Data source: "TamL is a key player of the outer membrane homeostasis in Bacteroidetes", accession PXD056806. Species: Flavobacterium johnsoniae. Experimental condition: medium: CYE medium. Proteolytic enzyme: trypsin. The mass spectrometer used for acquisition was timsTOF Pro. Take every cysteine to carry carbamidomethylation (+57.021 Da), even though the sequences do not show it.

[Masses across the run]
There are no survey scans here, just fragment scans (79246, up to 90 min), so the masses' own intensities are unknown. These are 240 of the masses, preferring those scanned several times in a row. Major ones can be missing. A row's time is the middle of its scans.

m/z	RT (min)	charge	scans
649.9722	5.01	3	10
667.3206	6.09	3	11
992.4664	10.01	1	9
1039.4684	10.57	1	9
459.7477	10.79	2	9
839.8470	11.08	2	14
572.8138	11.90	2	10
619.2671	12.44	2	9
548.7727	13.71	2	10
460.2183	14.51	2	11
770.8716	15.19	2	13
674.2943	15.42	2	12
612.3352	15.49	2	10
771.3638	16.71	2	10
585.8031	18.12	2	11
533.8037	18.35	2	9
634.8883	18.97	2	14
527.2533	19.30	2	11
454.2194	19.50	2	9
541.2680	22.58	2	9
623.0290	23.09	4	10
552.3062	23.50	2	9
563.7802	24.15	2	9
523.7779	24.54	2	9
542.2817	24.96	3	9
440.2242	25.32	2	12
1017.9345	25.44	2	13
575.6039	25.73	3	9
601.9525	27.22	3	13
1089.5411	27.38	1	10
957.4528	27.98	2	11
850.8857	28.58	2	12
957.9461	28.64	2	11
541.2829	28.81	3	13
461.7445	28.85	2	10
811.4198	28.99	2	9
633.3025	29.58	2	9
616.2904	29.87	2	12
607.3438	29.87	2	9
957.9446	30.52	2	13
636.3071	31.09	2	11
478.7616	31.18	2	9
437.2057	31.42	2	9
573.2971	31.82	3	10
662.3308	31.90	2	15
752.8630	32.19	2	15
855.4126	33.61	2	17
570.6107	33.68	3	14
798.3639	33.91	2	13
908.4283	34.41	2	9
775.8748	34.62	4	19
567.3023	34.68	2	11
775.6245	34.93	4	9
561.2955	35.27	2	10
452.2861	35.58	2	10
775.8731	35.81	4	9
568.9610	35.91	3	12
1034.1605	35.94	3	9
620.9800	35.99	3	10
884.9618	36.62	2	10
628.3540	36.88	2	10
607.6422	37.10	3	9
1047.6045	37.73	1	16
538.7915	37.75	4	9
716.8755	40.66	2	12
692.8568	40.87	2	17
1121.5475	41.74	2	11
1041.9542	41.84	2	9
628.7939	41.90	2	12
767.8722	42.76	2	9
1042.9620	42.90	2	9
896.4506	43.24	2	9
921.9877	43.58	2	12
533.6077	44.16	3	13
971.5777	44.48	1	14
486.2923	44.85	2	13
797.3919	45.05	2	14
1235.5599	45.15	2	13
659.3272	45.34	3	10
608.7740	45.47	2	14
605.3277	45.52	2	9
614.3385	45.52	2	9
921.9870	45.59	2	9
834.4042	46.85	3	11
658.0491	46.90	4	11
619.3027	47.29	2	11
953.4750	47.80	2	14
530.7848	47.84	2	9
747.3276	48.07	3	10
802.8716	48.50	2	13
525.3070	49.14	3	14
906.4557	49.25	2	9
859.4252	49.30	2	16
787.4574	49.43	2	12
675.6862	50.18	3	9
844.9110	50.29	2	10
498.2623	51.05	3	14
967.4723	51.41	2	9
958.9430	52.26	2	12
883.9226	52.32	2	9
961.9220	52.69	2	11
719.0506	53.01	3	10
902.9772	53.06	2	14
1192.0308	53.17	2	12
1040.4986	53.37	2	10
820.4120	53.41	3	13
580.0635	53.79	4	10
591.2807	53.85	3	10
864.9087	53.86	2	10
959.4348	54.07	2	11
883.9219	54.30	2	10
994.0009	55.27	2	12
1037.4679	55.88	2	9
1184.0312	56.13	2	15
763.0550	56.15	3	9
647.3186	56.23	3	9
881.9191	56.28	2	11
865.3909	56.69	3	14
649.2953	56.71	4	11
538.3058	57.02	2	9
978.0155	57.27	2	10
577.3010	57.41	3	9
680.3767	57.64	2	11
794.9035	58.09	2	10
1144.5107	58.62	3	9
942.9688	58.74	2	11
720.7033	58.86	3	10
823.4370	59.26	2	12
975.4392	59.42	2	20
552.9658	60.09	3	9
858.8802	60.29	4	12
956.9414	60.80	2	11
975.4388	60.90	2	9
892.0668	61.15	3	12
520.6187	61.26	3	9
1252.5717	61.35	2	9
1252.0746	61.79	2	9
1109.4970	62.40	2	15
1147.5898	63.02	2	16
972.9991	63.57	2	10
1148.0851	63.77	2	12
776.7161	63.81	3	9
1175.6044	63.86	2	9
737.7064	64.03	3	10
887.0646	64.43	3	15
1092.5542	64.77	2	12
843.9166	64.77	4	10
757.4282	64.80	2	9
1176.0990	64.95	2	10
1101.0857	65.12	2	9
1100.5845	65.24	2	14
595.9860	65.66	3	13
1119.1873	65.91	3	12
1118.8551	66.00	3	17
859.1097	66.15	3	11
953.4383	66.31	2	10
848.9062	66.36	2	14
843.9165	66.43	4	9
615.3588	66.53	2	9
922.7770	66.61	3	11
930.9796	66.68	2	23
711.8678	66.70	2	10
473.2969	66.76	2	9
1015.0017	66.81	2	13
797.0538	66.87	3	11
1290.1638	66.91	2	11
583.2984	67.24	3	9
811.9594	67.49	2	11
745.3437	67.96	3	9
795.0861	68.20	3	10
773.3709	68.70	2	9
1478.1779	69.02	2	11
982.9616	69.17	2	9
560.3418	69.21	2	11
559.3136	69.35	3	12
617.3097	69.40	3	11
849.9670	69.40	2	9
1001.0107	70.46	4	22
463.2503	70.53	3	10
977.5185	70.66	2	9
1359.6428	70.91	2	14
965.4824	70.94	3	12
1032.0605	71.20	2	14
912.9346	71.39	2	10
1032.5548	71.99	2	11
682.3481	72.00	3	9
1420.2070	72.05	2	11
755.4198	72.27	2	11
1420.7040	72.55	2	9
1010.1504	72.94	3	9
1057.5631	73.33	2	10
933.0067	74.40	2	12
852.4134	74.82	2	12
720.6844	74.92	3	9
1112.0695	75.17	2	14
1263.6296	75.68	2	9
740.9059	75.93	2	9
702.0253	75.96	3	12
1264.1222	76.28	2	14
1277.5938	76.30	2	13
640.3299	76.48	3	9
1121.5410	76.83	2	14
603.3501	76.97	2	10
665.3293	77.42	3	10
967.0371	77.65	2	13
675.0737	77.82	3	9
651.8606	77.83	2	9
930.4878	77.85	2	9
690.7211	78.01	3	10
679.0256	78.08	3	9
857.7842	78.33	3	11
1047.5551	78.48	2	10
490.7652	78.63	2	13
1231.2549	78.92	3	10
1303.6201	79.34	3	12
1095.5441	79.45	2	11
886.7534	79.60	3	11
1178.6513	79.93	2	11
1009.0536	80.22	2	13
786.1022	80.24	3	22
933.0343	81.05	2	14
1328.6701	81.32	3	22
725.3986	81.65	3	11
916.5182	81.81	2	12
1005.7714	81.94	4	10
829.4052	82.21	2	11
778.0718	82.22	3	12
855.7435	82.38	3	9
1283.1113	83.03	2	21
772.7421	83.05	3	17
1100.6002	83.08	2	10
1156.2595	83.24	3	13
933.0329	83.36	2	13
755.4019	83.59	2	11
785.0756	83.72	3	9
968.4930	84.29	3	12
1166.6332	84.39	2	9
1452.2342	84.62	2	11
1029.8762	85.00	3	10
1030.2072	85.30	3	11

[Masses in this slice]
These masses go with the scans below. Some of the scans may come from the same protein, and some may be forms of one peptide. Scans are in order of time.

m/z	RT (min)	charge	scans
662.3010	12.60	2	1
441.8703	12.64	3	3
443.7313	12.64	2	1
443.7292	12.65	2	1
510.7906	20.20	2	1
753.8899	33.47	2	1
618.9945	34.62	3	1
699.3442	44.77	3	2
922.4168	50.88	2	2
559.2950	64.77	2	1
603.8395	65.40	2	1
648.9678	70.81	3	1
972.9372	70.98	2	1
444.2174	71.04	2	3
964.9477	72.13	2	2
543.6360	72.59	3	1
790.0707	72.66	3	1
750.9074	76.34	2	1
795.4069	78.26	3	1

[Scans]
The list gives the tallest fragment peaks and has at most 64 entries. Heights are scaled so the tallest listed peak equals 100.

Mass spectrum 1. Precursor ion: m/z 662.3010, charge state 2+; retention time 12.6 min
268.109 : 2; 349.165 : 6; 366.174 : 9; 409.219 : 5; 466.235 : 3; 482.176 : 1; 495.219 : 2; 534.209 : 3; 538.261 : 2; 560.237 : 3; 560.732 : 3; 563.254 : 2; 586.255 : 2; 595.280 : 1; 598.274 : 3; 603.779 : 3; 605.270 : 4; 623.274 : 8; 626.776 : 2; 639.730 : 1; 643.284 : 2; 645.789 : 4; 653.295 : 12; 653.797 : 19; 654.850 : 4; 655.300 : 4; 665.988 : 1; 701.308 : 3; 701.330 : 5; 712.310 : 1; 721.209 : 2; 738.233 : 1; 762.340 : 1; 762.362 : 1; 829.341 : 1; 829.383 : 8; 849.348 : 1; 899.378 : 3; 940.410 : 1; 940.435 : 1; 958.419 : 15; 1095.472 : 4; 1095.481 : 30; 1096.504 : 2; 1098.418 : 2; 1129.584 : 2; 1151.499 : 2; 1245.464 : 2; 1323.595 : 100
Peak assignments:
m/z 409.22: y3
m/z 538.26: y4
m/z 701.33: y5
m/z 829.38: y6
m/z 958.42: y7
m/z 1095.48: y8
m/z 366.17: b3
m/z 495.22: b4
m/z 623.27: b5
m/z 940.41: y7-H2O
m/z 605.27: b5-H2O
m/z 595.28: a5
m/z 653.30: p-H2O++
m/z 1323.60: p
m/z 653.80: p-H2O++ isotope
Suggested sequence: EVHEQYEYAR
How sure: 0.99
Other possibilities: -
From: 2TM domain-containing protein (SAMN05444388_101472, A0A1M6QVA5)

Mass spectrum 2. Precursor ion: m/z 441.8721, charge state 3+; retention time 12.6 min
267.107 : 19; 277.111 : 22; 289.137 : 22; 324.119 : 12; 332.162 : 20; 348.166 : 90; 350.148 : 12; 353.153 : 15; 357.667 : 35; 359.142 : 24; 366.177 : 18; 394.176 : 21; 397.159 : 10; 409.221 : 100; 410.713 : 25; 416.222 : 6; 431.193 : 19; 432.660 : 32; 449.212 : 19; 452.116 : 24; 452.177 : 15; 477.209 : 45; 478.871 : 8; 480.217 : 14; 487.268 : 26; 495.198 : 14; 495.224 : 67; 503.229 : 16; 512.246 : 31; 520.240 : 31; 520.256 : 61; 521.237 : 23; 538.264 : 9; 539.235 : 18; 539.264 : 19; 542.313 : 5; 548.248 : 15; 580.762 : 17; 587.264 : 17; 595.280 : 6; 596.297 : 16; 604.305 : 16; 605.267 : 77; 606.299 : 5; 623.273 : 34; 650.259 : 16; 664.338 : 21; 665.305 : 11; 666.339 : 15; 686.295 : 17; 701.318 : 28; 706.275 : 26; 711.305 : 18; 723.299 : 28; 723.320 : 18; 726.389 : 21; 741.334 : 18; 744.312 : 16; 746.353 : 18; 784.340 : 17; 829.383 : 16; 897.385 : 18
The same neutral mass as scan 1, in a different charge state and at about the same time. Recurring here: scan 1's b3, b4, b5, y3, y4, y5 and y6.
Peak assignments:
m/z 409.22: y3
m/z 538.26: y4
m/z 701.32: y5
m/z 829.38: y6
m/z 548.25: y8++
m/z 366.18: b3
m/z 495.22: b4
m/z 623.27: b5
m/z 520.26: y4-H2O
m/z 521.24: y4-NH3
m/z 539.24: y8-H2O++
m/z 348.17: b3-H2O
m/z 477.21: b4-H2O
m/z 605.27: b5-H2O
m/z 897.39: b7-H2O
m/z 595.28: a5
m/z 267.11: internal-HE
Suggested sequence: EVHEQYEYAR
How sure: 0.99
Other possibilities: -
From: 2TM domain-containing protein (SAMN05444388_101472, A0A1M6QVA5)

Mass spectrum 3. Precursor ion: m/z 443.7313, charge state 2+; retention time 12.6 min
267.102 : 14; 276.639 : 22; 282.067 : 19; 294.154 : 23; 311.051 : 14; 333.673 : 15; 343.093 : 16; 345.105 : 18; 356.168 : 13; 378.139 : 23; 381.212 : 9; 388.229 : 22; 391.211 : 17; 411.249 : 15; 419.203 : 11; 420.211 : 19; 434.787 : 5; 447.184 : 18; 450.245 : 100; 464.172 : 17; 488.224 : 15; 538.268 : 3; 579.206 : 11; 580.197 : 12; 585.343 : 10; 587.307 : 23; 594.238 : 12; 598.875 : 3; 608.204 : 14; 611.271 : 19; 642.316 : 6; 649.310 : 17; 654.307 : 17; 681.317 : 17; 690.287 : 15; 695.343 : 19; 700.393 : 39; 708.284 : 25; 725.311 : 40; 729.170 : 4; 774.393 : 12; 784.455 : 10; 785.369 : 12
Peak assignments:
m/z 450.25: y3
m/z 587.31: y4
m/z 294.15: y4++
m/z 700.39: y5
m/z 419.20: b4-H2O
Suggested sequence: EGLHQFR
How sure: 0.90
Other possibilities: -
From: D-lactate dehydrogenase (Cytochrome) (Fjoh_4811, A5FAF2)

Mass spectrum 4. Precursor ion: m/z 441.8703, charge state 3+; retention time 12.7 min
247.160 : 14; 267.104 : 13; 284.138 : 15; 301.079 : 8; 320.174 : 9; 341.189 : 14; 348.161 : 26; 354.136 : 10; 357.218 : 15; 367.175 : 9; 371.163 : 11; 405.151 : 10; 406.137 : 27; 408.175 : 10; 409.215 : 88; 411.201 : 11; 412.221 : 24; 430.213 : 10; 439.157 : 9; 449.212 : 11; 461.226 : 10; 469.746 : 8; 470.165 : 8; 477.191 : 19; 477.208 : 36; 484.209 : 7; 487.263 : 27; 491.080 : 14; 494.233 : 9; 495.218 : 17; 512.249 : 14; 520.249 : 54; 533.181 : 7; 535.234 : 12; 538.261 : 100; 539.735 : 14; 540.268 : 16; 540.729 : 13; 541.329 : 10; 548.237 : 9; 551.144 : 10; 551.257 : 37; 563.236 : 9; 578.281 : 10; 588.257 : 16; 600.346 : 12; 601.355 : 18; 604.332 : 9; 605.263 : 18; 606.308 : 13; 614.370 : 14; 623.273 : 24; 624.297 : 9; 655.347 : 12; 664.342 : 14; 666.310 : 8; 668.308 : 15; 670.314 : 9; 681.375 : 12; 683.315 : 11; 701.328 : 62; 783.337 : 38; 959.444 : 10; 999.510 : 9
Same neutral mass as scan 1, in a different charge state and at about the same time. Recurring here: scan 1's b4, b5, y3, y4 and y5.
Peak assignments:
m/z 409.22: y3
m/z 538.26: y4
m/z 701.33: y5
m/z 548.24: y8++
m/z 495.22: b4
m/z 623.27: b5
m/z 539.74: b8++
m/z 520.25: y4-H2O
m/z 683.32: y5-H2O
m/z 348.16: b3-H2O
m/z 477.21: b4-H2O
m/z 605.26: b5-H2O
m/z 494.23: internal-VHEQ
Suggested sequence: EVHEQYEYAR
How sure: 0.99
Other possibilities: -
From: 2TM domain-containing protein (SAMN05444388_101472, A0A1M6QVA5)

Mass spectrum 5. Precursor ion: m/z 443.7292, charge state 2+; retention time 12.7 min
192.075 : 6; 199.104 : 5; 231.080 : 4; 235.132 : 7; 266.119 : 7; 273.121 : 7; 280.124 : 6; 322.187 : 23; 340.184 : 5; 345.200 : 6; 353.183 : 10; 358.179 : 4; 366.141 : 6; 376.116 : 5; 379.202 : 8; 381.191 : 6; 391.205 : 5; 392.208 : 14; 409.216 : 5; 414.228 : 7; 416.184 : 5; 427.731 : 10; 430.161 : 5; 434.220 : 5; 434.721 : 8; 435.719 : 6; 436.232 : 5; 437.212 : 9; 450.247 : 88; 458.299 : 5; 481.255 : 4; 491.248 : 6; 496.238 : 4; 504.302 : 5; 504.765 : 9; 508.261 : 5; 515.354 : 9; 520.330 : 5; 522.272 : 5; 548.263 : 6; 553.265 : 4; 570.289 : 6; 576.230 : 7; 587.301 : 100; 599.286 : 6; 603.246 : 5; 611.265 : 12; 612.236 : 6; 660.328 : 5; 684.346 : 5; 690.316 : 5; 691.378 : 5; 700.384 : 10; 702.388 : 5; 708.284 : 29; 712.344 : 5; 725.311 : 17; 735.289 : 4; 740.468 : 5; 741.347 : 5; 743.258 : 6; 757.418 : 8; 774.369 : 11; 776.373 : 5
Same precursor as scan 3 and at about the same time. The peaks in common include that scan's y3, y4 and y5.
Peak assignments:
m/z 322.19: y2
m/z 450.25: y3
m/z 587.30: y4
m/z 700.38: y5
m/z 757.42: y6
m/z 379.20: y6++
m/z 437.21: b4
m/z 712.34: b6
m/z 570.29: y4-NH3
m/z 409.22: a4
m/z 684.35: a6
m/z 434.72: p-H2O++
m/z 436.23: internal-GLHQ
Suggested sequence: EGLHQFR
How sure: 0.99
Other possibilities: -
From: D-lactate dehydrogenase (Cytochrome) (Fjoh_4811, A5FAF2)

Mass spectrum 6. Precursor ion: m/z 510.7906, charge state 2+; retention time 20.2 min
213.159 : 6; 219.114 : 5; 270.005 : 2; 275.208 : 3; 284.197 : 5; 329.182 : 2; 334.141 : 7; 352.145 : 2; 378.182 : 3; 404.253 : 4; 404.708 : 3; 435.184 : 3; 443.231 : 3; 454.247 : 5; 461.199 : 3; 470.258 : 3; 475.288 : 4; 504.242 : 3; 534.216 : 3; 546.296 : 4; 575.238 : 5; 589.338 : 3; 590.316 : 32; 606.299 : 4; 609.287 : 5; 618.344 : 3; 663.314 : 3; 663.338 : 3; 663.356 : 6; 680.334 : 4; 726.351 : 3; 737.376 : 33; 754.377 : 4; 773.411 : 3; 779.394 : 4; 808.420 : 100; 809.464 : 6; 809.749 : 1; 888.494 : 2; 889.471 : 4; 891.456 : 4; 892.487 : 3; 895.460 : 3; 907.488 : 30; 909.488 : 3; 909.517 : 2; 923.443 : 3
Peak assignments:
m/z 275.21: y2
m/z 404.25: y3
m/z 475.29: y4
m/z 590.32: y5
m/z 737.38: y6
m/z 808.42: y7
m/z 404.71: y7++
m/z 907.49: y8
m/z 454.25: y8++
m/z 213.16: b2
m/z 284.20: b3
m/z 546.30: b5
m/z 889.47: y8-H2O
m/z 219.11: internal-AF
m/z 329.18: internal-AEK
m/z 334.14: internal-AFD
Suggested sequence: IVAFDAEKK
How sure: 0.99
Other possibilities: -
From: D-lactate dehydrogenase (Cytochrome) (Fjoh_4811, A5FAF2)

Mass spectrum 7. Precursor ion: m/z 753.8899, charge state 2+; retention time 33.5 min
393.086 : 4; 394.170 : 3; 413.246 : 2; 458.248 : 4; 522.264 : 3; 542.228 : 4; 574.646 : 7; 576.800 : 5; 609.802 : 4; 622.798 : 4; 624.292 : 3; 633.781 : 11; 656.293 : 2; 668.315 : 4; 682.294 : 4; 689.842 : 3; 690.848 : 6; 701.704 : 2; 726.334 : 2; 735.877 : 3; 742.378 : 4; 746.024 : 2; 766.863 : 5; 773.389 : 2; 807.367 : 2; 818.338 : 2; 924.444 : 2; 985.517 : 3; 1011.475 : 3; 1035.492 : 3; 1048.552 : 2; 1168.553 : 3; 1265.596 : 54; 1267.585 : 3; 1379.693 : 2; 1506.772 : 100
Peak assignments:
m/z 522.26: y4
m/z 682.29: y5
m/z 1168.55: y11
m/z 1265.60: y12
m/z 689.84: y13++
m/z 413.25: b9++
m/z 985.52: b10
m/z 624.29: y12-H2O++
m/z 576.80: b12-NH3++
m/z 1506.77: p
Suggested sequence: KLPSAGGTLCPSYR
How sure: 0.90
Other possibilities: -
From: D-lactate dehydrogenase (Cytochrome) (Fjoh_4811, A5FAF2)

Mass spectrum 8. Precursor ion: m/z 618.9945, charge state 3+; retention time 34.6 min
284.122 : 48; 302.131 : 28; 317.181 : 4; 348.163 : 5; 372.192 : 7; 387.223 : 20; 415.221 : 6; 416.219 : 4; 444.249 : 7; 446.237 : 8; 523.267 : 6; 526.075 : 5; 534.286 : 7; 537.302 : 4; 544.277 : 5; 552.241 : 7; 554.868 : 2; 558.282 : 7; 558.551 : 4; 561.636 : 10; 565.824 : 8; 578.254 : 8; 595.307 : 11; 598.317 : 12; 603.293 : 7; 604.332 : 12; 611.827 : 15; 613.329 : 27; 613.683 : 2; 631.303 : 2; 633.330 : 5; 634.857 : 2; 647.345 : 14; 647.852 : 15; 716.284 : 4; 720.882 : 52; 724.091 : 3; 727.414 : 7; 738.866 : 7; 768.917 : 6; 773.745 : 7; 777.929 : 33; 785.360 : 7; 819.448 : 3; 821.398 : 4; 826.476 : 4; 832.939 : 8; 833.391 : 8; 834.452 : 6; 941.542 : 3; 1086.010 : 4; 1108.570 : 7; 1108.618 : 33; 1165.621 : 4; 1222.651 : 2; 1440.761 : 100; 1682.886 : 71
Peak assignments:
m/z 727.41: y6
m/z 826.48: y7
m/z 1108.62: y10
m/z 1222.65: y11
m/z 611.83: y11++
m/z 647.35: y12++
m/z 1440.76: y13
m/z 720.88: y13++
m/z 1682.89: y15
m/z 561.64: y15+++
m/z 302.13: b3
m/z 415.22: b4
m/z 633.33: b6
m/z 768.92: y14-NH3++
m/z 832.94: y15-H2O++
m/z 284.12: b3-H2O
m/z 544.28: b5-H2O
m/z 738.87: b14-NH3++
m/z 387.22: a4
m/z 613.33: p-NH3+++
m/z 446.24: internal-IFAN
m/z 647.85: y12++ isotope
Suggested sequence: ATEIFANPANVHEVSKK
How sure: 0.99
Other possibilities: -
From: Nucleoid-associated protein (SAMN05444388_102499, A0A1M5JEX9)

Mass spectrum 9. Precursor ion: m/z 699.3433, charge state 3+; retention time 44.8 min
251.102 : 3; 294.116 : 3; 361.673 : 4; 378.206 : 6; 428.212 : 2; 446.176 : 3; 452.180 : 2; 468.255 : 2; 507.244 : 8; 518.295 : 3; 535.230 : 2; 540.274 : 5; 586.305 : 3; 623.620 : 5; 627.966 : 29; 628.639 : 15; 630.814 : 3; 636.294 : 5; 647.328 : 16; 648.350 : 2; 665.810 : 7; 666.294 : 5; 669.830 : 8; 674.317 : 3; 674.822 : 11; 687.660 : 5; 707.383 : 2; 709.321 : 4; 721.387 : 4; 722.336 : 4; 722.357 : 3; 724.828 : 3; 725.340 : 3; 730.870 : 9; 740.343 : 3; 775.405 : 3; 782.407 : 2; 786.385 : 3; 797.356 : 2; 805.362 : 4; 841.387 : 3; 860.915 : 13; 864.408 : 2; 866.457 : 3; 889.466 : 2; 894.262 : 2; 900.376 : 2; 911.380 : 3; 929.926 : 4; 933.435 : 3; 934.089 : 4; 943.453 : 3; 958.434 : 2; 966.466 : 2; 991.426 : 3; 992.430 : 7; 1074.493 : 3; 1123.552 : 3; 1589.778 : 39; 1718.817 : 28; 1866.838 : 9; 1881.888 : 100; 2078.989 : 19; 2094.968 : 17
Peak assignments:
m/z 518.30: y4
m/z 647.33: y5
m/z 775.41: y6
m/z 630.81: y10++
m/z 730.87: y12++
m/z 1589.78: y13
m/z 1718.82: y14
m/z 1881.89: y15
m/z 627.97: y15+++
m/z 378.21: b3
m/z 507.24: b4
m/z 636.29: b5
m/z 725.34: b12++
m/z 665.81: y11-NH3++
m/z 722.36: y12-NH3++
m/z 786.39: y13-H2O++
Suggested sequence: TIYEELSNKENQEEITR
How sure: 0.99
Other possibilities: -
From: D-lactate dehydrogenase (Cytochrome) (Fjoh_4811, A5FAF2)

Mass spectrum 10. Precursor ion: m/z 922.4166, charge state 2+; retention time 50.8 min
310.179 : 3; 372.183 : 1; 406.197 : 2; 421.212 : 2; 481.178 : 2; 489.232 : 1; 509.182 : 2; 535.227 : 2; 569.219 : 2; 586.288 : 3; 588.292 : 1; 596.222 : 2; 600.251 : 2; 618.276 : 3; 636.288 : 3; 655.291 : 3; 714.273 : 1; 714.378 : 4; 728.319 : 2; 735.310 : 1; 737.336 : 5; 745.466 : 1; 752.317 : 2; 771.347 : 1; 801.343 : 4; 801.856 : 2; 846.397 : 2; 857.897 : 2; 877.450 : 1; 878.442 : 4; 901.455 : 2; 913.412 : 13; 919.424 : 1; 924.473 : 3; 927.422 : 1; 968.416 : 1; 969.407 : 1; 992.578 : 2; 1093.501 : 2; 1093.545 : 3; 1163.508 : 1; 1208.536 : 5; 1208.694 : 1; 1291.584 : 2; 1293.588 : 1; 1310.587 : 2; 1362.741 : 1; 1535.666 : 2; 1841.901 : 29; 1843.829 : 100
Peak assignments:
m/z 310.18: y2
m/z 586.29: y4
m/z 714.38: y5
m/z 877.45: y6
m/z 1093.50: y8
m/z 1208.54: y9
m/z 655.29: y10++
m/z 801.34: y12++
m/z 857.90: y13++
m/z 372.18: b3
m/z 636.29: b5
m/z 421.21: y3-H2O
m/z 1291.58: y10-H2O
m/z 728.32: y11-NH3++
m/z 618.28: b5-H2O
m/z 913.41: p-H2O++
m/z 1843.83: p
m/z 406.20: internal-LEY
Suggested sequence: ELEYTDTDYKFEYK
How sure: 0.99
Other possibilities: -
From: Uncharacterized iron-regulated membrane protein (SAMN05444388_101698, A0A1M5H482)

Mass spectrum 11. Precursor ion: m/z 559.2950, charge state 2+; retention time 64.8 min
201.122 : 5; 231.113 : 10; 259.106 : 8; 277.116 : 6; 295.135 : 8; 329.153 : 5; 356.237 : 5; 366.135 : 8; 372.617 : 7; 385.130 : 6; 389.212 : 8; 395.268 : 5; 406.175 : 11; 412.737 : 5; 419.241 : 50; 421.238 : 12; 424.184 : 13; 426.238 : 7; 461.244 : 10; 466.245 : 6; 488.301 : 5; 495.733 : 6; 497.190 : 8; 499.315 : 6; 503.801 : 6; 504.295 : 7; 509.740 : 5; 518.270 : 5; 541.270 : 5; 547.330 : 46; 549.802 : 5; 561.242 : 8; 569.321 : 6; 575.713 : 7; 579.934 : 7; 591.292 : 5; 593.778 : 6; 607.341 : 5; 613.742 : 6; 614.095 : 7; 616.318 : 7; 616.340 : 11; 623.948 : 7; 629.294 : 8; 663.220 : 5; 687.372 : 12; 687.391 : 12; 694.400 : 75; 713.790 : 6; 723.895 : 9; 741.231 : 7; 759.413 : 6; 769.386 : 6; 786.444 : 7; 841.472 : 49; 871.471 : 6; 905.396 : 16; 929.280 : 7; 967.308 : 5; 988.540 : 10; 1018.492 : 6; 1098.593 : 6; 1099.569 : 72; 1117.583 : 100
Peak assignments:
m/z 419.24: y3
m/z 547.33: y4
m/z 694.40: y5
m/z 841.47: y6
m/z 421.24: y6++
m/z 988.54: y7
m/z 277.12: b2
m/z 424.18: b3
m/z 259.11: b2-H2O
m/z 406.18: b3-H2O
m/z 1117.58: p
Suggested sequence: EFFFKPFR
How sure: 0.99
Other possibilities: -
From: Nucleoid-associated protein (SAMN05444388_102499, A0A1M5JEX9)

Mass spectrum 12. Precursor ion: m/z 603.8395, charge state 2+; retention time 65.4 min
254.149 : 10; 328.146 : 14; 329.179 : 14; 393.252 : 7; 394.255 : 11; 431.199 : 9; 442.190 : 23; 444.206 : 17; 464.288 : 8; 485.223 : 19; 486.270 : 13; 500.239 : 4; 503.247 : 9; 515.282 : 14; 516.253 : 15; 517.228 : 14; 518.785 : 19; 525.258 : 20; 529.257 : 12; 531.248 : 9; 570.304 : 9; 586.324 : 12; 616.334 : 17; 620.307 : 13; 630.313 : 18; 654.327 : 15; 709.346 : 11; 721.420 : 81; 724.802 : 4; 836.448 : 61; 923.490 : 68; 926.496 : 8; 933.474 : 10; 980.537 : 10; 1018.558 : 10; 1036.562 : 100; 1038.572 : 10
Peak assignments:
m/z 393.25: y3
m/z 464.29: y4
m/z 721.42: y7
m/z 836.45: y8
m/z 923.49: y9
m/z 1036.56: y10
m/z 518.79: y10++
m/z 630.31: b7
m/z 1018.56: y10-H2O
m/z 525.26: b6-H2O
m/z 329.18: internal-GSLA
Suggested sequence: AVLSDGSLAVFK
How sure: 0.99
Other possibilities: -
From: D-lactate dehydrogenase (Cytochrome) (Fjoh_4811, A5FAF2)

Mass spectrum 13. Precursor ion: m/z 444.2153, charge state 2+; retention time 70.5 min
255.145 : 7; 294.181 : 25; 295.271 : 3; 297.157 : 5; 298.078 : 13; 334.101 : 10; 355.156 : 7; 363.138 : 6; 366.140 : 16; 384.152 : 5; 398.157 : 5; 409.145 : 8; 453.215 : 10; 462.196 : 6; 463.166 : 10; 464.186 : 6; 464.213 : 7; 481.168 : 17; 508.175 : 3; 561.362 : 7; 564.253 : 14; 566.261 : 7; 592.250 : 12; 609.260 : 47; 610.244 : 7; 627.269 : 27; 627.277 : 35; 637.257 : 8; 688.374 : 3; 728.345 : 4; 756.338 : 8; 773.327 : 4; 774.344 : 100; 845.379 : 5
Peak assignments: none made
Suggested sequence: unassigned

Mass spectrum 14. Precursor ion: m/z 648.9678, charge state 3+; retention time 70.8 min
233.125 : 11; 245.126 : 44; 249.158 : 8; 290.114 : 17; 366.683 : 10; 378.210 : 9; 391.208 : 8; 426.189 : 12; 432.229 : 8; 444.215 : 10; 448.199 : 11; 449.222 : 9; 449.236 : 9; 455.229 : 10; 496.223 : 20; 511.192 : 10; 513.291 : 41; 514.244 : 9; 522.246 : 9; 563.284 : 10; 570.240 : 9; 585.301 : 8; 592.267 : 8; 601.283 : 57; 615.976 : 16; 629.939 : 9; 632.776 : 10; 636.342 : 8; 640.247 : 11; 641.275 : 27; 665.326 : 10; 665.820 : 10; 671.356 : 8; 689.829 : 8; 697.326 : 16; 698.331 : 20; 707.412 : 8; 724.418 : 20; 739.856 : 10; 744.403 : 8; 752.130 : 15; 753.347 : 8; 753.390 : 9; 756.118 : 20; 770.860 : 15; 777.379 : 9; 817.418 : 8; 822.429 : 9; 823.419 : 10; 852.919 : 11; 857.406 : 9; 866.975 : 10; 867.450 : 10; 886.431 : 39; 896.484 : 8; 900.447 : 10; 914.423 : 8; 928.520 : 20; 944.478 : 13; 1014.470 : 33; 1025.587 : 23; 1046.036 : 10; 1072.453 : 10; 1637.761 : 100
Peak assignments:
m/z 496.22: y4
m/z 366.68: y6++
m/z 886.43: y8
m/z 697.33: y12++
m/z 770.86: y13++
m/z 1637.76: y14
m/z 665.33: b6
m/z 432.23: y4-CH4SO
m/z 822.43: y8-CH4SO
m/z 290.11: b3-H2O
m/z 391.21: internal-PGHV
Suggested sequence: GSYPFICSFPGHVAM(+15.99)MK
How sure: 0.45
Other possibilities: GSYPFICSFPGHVAMM(+15.99)K (0.45)
From: Blue (Type 1) copper domain protein (Fjoh_2412, A5FH82)

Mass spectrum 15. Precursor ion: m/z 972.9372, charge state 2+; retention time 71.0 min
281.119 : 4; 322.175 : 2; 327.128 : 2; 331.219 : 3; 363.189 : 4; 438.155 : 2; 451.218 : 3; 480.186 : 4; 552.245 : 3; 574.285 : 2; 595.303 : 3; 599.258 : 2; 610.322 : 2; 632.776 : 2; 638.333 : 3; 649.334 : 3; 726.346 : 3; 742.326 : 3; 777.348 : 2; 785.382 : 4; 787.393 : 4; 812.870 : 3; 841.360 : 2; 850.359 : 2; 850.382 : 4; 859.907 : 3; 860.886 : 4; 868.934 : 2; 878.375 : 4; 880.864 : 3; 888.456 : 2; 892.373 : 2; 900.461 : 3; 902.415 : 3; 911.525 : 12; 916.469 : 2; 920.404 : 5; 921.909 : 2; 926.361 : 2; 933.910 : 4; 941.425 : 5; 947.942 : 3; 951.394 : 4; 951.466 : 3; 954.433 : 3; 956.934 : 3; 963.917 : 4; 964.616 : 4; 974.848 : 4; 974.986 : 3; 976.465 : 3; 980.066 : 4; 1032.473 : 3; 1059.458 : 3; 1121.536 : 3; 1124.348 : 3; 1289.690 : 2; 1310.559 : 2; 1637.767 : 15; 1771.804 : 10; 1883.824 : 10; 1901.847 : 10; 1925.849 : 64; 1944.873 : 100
Peak assignments:
m/z 595.30: y5
m/z 1637.77: y14
m/z 552.25: b5
m/z 1059.46: b9
m/z 1944.87: p
Suggested sequence: GSYPFICSFPGHVAM(+15.99)MK
How sure: 0.50
Other possibilities: GSYPFICSFPGHVAMM(+15.99)K (0.35)
From: Blue (Type 1) copper domain protein (Fjoh_2412, A5FH82)

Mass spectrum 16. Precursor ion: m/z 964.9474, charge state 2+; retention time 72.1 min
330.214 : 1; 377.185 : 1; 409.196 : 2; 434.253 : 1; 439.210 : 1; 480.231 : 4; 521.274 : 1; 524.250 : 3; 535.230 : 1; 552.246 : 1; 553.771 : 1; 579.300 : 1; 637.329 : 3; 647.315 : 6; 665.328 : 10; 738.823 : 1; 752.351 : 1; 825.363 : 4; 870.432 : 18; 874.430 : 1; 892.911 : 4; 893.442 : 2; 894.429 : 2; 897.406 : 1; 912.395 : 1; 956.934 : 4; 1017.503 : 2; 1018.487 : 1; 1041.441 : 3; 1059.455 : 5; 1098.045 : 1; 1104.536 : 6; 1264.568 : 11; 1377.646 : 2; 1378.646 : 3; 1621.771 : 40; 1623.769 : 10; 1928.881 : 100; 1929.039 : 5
Peak assignments:
m/z 409.20: y3
m/z 480.23: y4
m/z 579.30: y5
m/z 870.43: y8
m/z 1017.50: y9
m/z 1104.54: y10
m/z 1264.57: y11
m/z 1377.65: y12
m/z 1621.77: y14
m/z 892.91: y15++
m/z 552.25: b5
m/z 665.33: b6
m/z 825.36: b7
m/z 912.40: b8
m/z 1059.46: b9
m/z 647.32: b6-H2O
m/z 1041.44: b9-H2O
m/z 524.25: a5
m/z 1928.88: p
m/z 439.21: internal-FPGH
m/z 521.27: internal-YPFI
Suggested sequence: GSYPFICSFPGHVAMMK
How sure: 0.99
Other possibilities: -
From: Blue (Type 1) copper domain protein (Fjoh_2412, A5FH82)

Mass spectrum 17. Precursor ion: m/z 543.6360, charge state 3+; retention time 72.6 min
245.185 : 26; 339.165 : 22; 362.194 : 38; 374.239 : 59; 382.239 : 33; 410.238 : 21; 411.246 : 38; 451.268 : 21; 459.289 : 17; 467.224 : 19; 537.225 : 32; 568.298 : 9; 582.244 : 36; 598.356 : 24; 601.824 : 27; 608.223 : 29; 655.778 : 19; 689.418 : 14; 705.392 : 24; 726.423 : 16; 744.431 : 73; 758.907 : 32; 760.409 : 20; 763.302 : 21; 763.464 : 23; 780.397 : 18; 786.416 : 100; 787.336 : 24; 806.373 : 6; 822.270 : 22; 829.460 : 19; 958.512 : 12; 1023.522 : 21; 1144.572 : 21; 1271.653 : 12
Peak assignments:
m/z 374.24: y3
m/z 744.43: y6
m/z 958.51: y8
m/z 601.82: y10++
m/z 786.42: b7
m/z 598.36: y5-NH3
m/z 726.42: y6-H2O
m/z 410.24: b4-NH3
Suggested sequence: KLANPFDVEQLINK
How sure: 0.90
Other possibilities: -
From: Uncharacterized iron-regulated membrane protein (SAMN05444388_101698, A0A1M5H482)

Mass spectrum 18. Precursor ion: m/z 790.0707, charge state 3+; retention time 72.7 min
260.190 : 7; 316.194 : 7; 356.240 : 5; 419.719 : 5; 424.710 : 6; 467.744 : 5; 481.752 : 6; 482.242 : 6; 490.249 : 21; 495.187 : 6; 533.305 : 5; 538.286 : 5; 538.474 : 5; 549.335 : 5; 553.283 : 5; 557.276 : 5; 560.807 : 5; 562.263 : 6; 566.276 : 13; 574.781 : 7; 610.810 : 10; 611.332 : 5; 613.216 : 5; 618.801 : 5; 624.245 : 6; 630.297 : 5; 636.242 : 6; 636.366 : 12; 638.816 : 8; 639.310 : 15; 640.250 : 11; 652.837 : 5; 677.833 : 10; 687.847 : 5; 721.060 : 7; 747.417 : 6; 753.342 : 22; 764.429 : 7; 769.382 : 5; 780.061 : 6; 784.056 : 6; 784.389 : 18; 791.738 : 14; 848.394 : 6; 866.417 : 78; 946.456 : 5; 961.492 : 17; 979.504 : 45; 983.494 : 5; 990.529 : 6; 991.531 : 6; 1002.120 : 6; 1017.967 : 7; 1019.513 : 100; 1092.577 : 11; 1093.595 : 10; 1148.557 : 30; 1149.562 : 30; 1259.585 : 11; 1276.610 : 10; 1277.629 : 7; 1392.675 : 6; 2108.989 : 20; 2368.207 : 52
Peak assignments:
m/z 549.34: y5
m/z 636.37: y6
m/z 764.43: y7
m/z 481.75: y9++
m/z 1019.51: y10
m/z 1148.56: y11
m/z 574.78: y11++
m/z 1276.61: y12
m/z 638.82: y12++
m/z 990.53: y18++
m/z 640.25: b6
m/z 753.34: b7
m/z 866.42: b8
m/z 979.50: b9
m/z 490.25: b9++
m/z 1092.58: b10
m/z 2108.99: b20
m/z 747.42: y7-NH3
m/z 566.28: y11-NH3++
m/z 1259.59: y12-NH3
m/z 630.30: y12-NH3++
m/z 848.39: b8-H2O
m/z 424.71: b8-H2O++
m/z 961.49: b9-H2O
m/z 538.29: b10-NH3++
m/z 784.06: p-H2O+++
m/z 784.39: p-NH3+++
m/z 1149.56: y11 isotope
Suggested sequence: EAMGHNLIILQEGT(-18.01)DQSAFALK
How sure: 0.60
Other possibilities: EAMGHNLIILQEGTD(-18.01)QSAFALK (0.30)
From: Blue (Type 1) copper domain protein (Fjoh_2412, A5FH82)

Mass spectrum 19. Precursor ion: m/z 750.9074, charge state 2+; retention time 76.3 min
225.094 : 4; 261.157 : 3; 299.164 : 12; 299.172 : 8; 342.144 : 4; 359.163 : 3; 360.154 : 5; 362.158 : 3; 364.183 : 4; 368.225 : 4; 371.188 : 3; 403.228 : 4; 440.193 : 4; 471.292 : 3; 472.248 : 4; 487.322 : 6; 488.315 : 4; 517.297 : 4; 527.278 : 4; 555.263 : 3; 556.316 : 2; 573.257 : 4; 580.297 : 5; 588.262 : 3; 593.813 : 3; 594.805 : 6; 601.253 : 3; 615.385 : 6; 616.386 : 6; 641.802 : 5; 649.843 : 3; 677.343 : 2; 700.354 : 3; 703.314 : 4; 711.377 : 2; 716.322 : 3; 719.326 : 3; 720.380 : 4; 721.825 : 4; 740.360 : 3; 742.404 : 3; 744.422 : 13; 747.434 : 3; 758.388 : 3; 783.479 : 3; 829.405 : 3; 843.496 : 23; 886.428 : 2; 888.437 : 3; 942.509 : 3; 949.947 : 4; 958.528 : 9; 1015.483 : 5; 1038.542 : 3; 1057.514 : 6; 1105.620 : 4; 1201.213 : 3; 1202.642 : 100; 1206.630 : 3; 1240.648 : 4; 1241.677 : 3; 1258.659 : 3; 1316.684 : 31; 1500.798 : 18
Peak assignments:
m/z 261.16: y2
m/z 487.32: y4
m/z 615.39: y5
m/z 744.42: y6
m/z 843.50: y7
m/z 958.53: y8
m/z 1202.64: y10
m/z 1316.68: y11
m/z 299.17: b3
m/z 886.43: b8
m/z 1240.65: b11
m/z 649.84: y11-H2O++
m/z 740.36: b7-NH3
m/z 742.40: p-NH3++
m/z 1500.80: p
m/z 360.15: internal-PFD
m/z 716.32: internal-PFDVEQ
Suggested sequence: LANPFDVEQLINK
How sure: 0.99
Other possibilities: -
From: Uncharacterized iron-regulated membrane protein (SAMN05444388_101698, A0A1M5H482)

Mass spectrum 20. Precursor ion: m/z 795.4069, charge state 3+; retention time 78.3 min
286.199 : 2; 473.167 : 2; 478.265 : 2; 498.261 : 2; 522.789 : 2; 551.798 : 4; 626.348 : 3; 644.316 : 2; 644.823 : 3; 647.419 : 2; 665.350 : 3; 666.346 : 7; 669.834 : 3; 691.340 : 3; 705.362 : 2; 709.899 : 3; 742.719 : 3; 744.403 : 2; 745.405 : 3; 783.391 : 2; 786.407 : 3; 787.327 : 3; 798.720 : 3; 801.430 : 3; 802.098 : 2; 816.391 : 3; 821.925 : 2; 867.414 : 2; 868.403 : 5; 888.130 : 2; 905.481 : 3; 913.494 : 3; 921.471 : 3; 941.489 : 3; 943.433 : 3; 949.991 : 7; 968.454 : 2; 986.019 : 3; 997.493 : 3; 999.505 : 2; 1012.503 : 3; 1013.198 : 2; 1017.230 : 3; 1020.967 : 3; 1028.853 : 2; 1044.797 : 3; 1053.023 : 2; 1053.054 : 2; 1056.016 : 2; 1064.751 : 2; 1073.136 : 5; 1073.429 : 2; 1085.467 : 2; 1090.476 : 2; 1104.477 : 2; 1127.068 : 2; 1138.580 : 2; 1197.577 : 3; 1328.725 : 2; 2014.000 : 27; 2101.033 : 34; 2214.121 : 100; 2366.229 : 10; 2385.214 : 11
Relative to scan 12, this peptide measures about 1177.53 Da heavier. Moved by the same mass: scan 12's y8 to 2014.00 (y18 here), y9 to 2101.03 (y19 here), y10 to 2214.12 (y20 here).
Peak assignments:
m/z 665.35: y5
m/z 867.41: y7
m/z 968.45: y8
m/z 921.47: y16++
m/z 949.99: y17++
m/z 2014.00: y18
m/z 2101.03: y19
m/z 2214.12: y20
m/z 913.49: b10
m/z 941.49: y17-NH3++
Suggested sequence: AVLSDGSLAVFKDLTSDEFIEK
How sure: 0.90
Other possibilities: -
From: D-lactate dehydrogenase (Cytochrome) (Fjoh_4811, A5FAF2)

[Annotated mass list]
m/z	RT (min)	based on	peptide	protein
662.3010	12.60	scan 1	EVHEQYEYAR	2TM domain-containing protein (A0A1M6QVA5)
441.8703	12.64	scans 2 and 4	EVHEQYEYAR	2TM domain-containing protein (A0A1M6QVA5)
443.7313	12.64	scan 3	EGLHQFR	D-lactate dehydrogenase (Cytochrome) (A5FAF2)
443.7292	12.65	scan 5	EGLHQFR	D-lactate dehydrogenase (Cytochrome) (A5FAF2)
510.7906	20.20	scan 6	IVAFDAEKK	D-lactate dehydrogenase (Cytochrome) (A5FAF2)
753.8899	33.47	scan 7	KLPSAGGTLCPSYR	D-lactate dehydrogenase (Cytochrome) (A5FAF2)
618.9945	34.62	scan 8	ATEIFANPANVHEVSKK	Nucleoid-associated protein (A0A1M5JEX9)
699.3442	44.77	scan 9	TIYEELSNKENQEEITR	D-lactate dehydrogenase (Cytochrome) (A5FAF2)
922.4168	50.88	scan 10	ELEYTDTDYKFEYK	Uncharacterized iron-regulated membrane protein (A0A1M5H482)
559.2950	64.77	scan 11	EFFFKPFR	Nucleoid-associated protein (A0A1M5JEX9)
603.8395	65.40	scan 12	AVLSDGSLAVFK	D-lactate dehydrogenase (Cytochrome) (A5FAF2)
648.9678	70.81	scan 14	GSYPFICSFPGHVAM(+15.99)MK (site uncertain)	Blue (Type 1) copper domain protein (A5FH82)
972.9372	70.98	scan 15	GSYPFICSFPGHVAM(+15.99)MK (site uncertain)	Blue (Type 1) copper domain protein (A5FH82)
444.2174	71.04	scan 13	unassigned	-
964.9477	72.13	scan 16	GSYPFICSFPGHVAMMK	Blue (Type 1) copper domain protein (A5FH82)
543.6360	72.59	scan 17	KLANPFDVEQLINK	Uncharacterized iron-regulated membrane protein (A0A1M5H482)
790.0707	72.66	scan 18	EAMGHNLIILQEGT(-18.01)DQSAFALK (site uncertain)	Blue (Type 1) copper domain protein (A5FH82)
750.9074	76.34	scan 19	LANPFDVEQLINK	Uncharacterized iron-regulated membrane protein (A0A1M5H482)
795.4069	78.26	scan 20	AVLSDGSLAVFKDLTSDEFIEK	D-lactate dehydrogenase (Cytochrome) (A5FAF2)

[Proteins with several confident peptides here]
- Scans 3, 5, 6, 7, 9, 12 and 20: 6 peptides of D-lactate dehydrogenase (Cytochrome) (Fjoh_4811, A5FAF2). These scans cover residues 94-102, 166-187, 200-216, 458-464 and 573-586 of its 971 residues.
- Scans 8 and 11: 2 peptides of Nucleoid-associated protein (SAMN05444388_102499, A0A1M5JEX9). These scans cover residues 45-52 and 76-92 of its 352 residues.
- Scans 10, 17 and 19: 3 peptides of Uncharacterized iron-regulated membrane protein (SAMN05444388_101698, A0A1M5H482). These scans cover residues 239-266 of its 518 residues.
- Scans 14, 15, 16 and 18: 2 peptides of Blue (Type 1) copper domain protein (Fjoh_2412, A5FH82). These scans cover residues 89-110 and 151-167 of its 173 residues.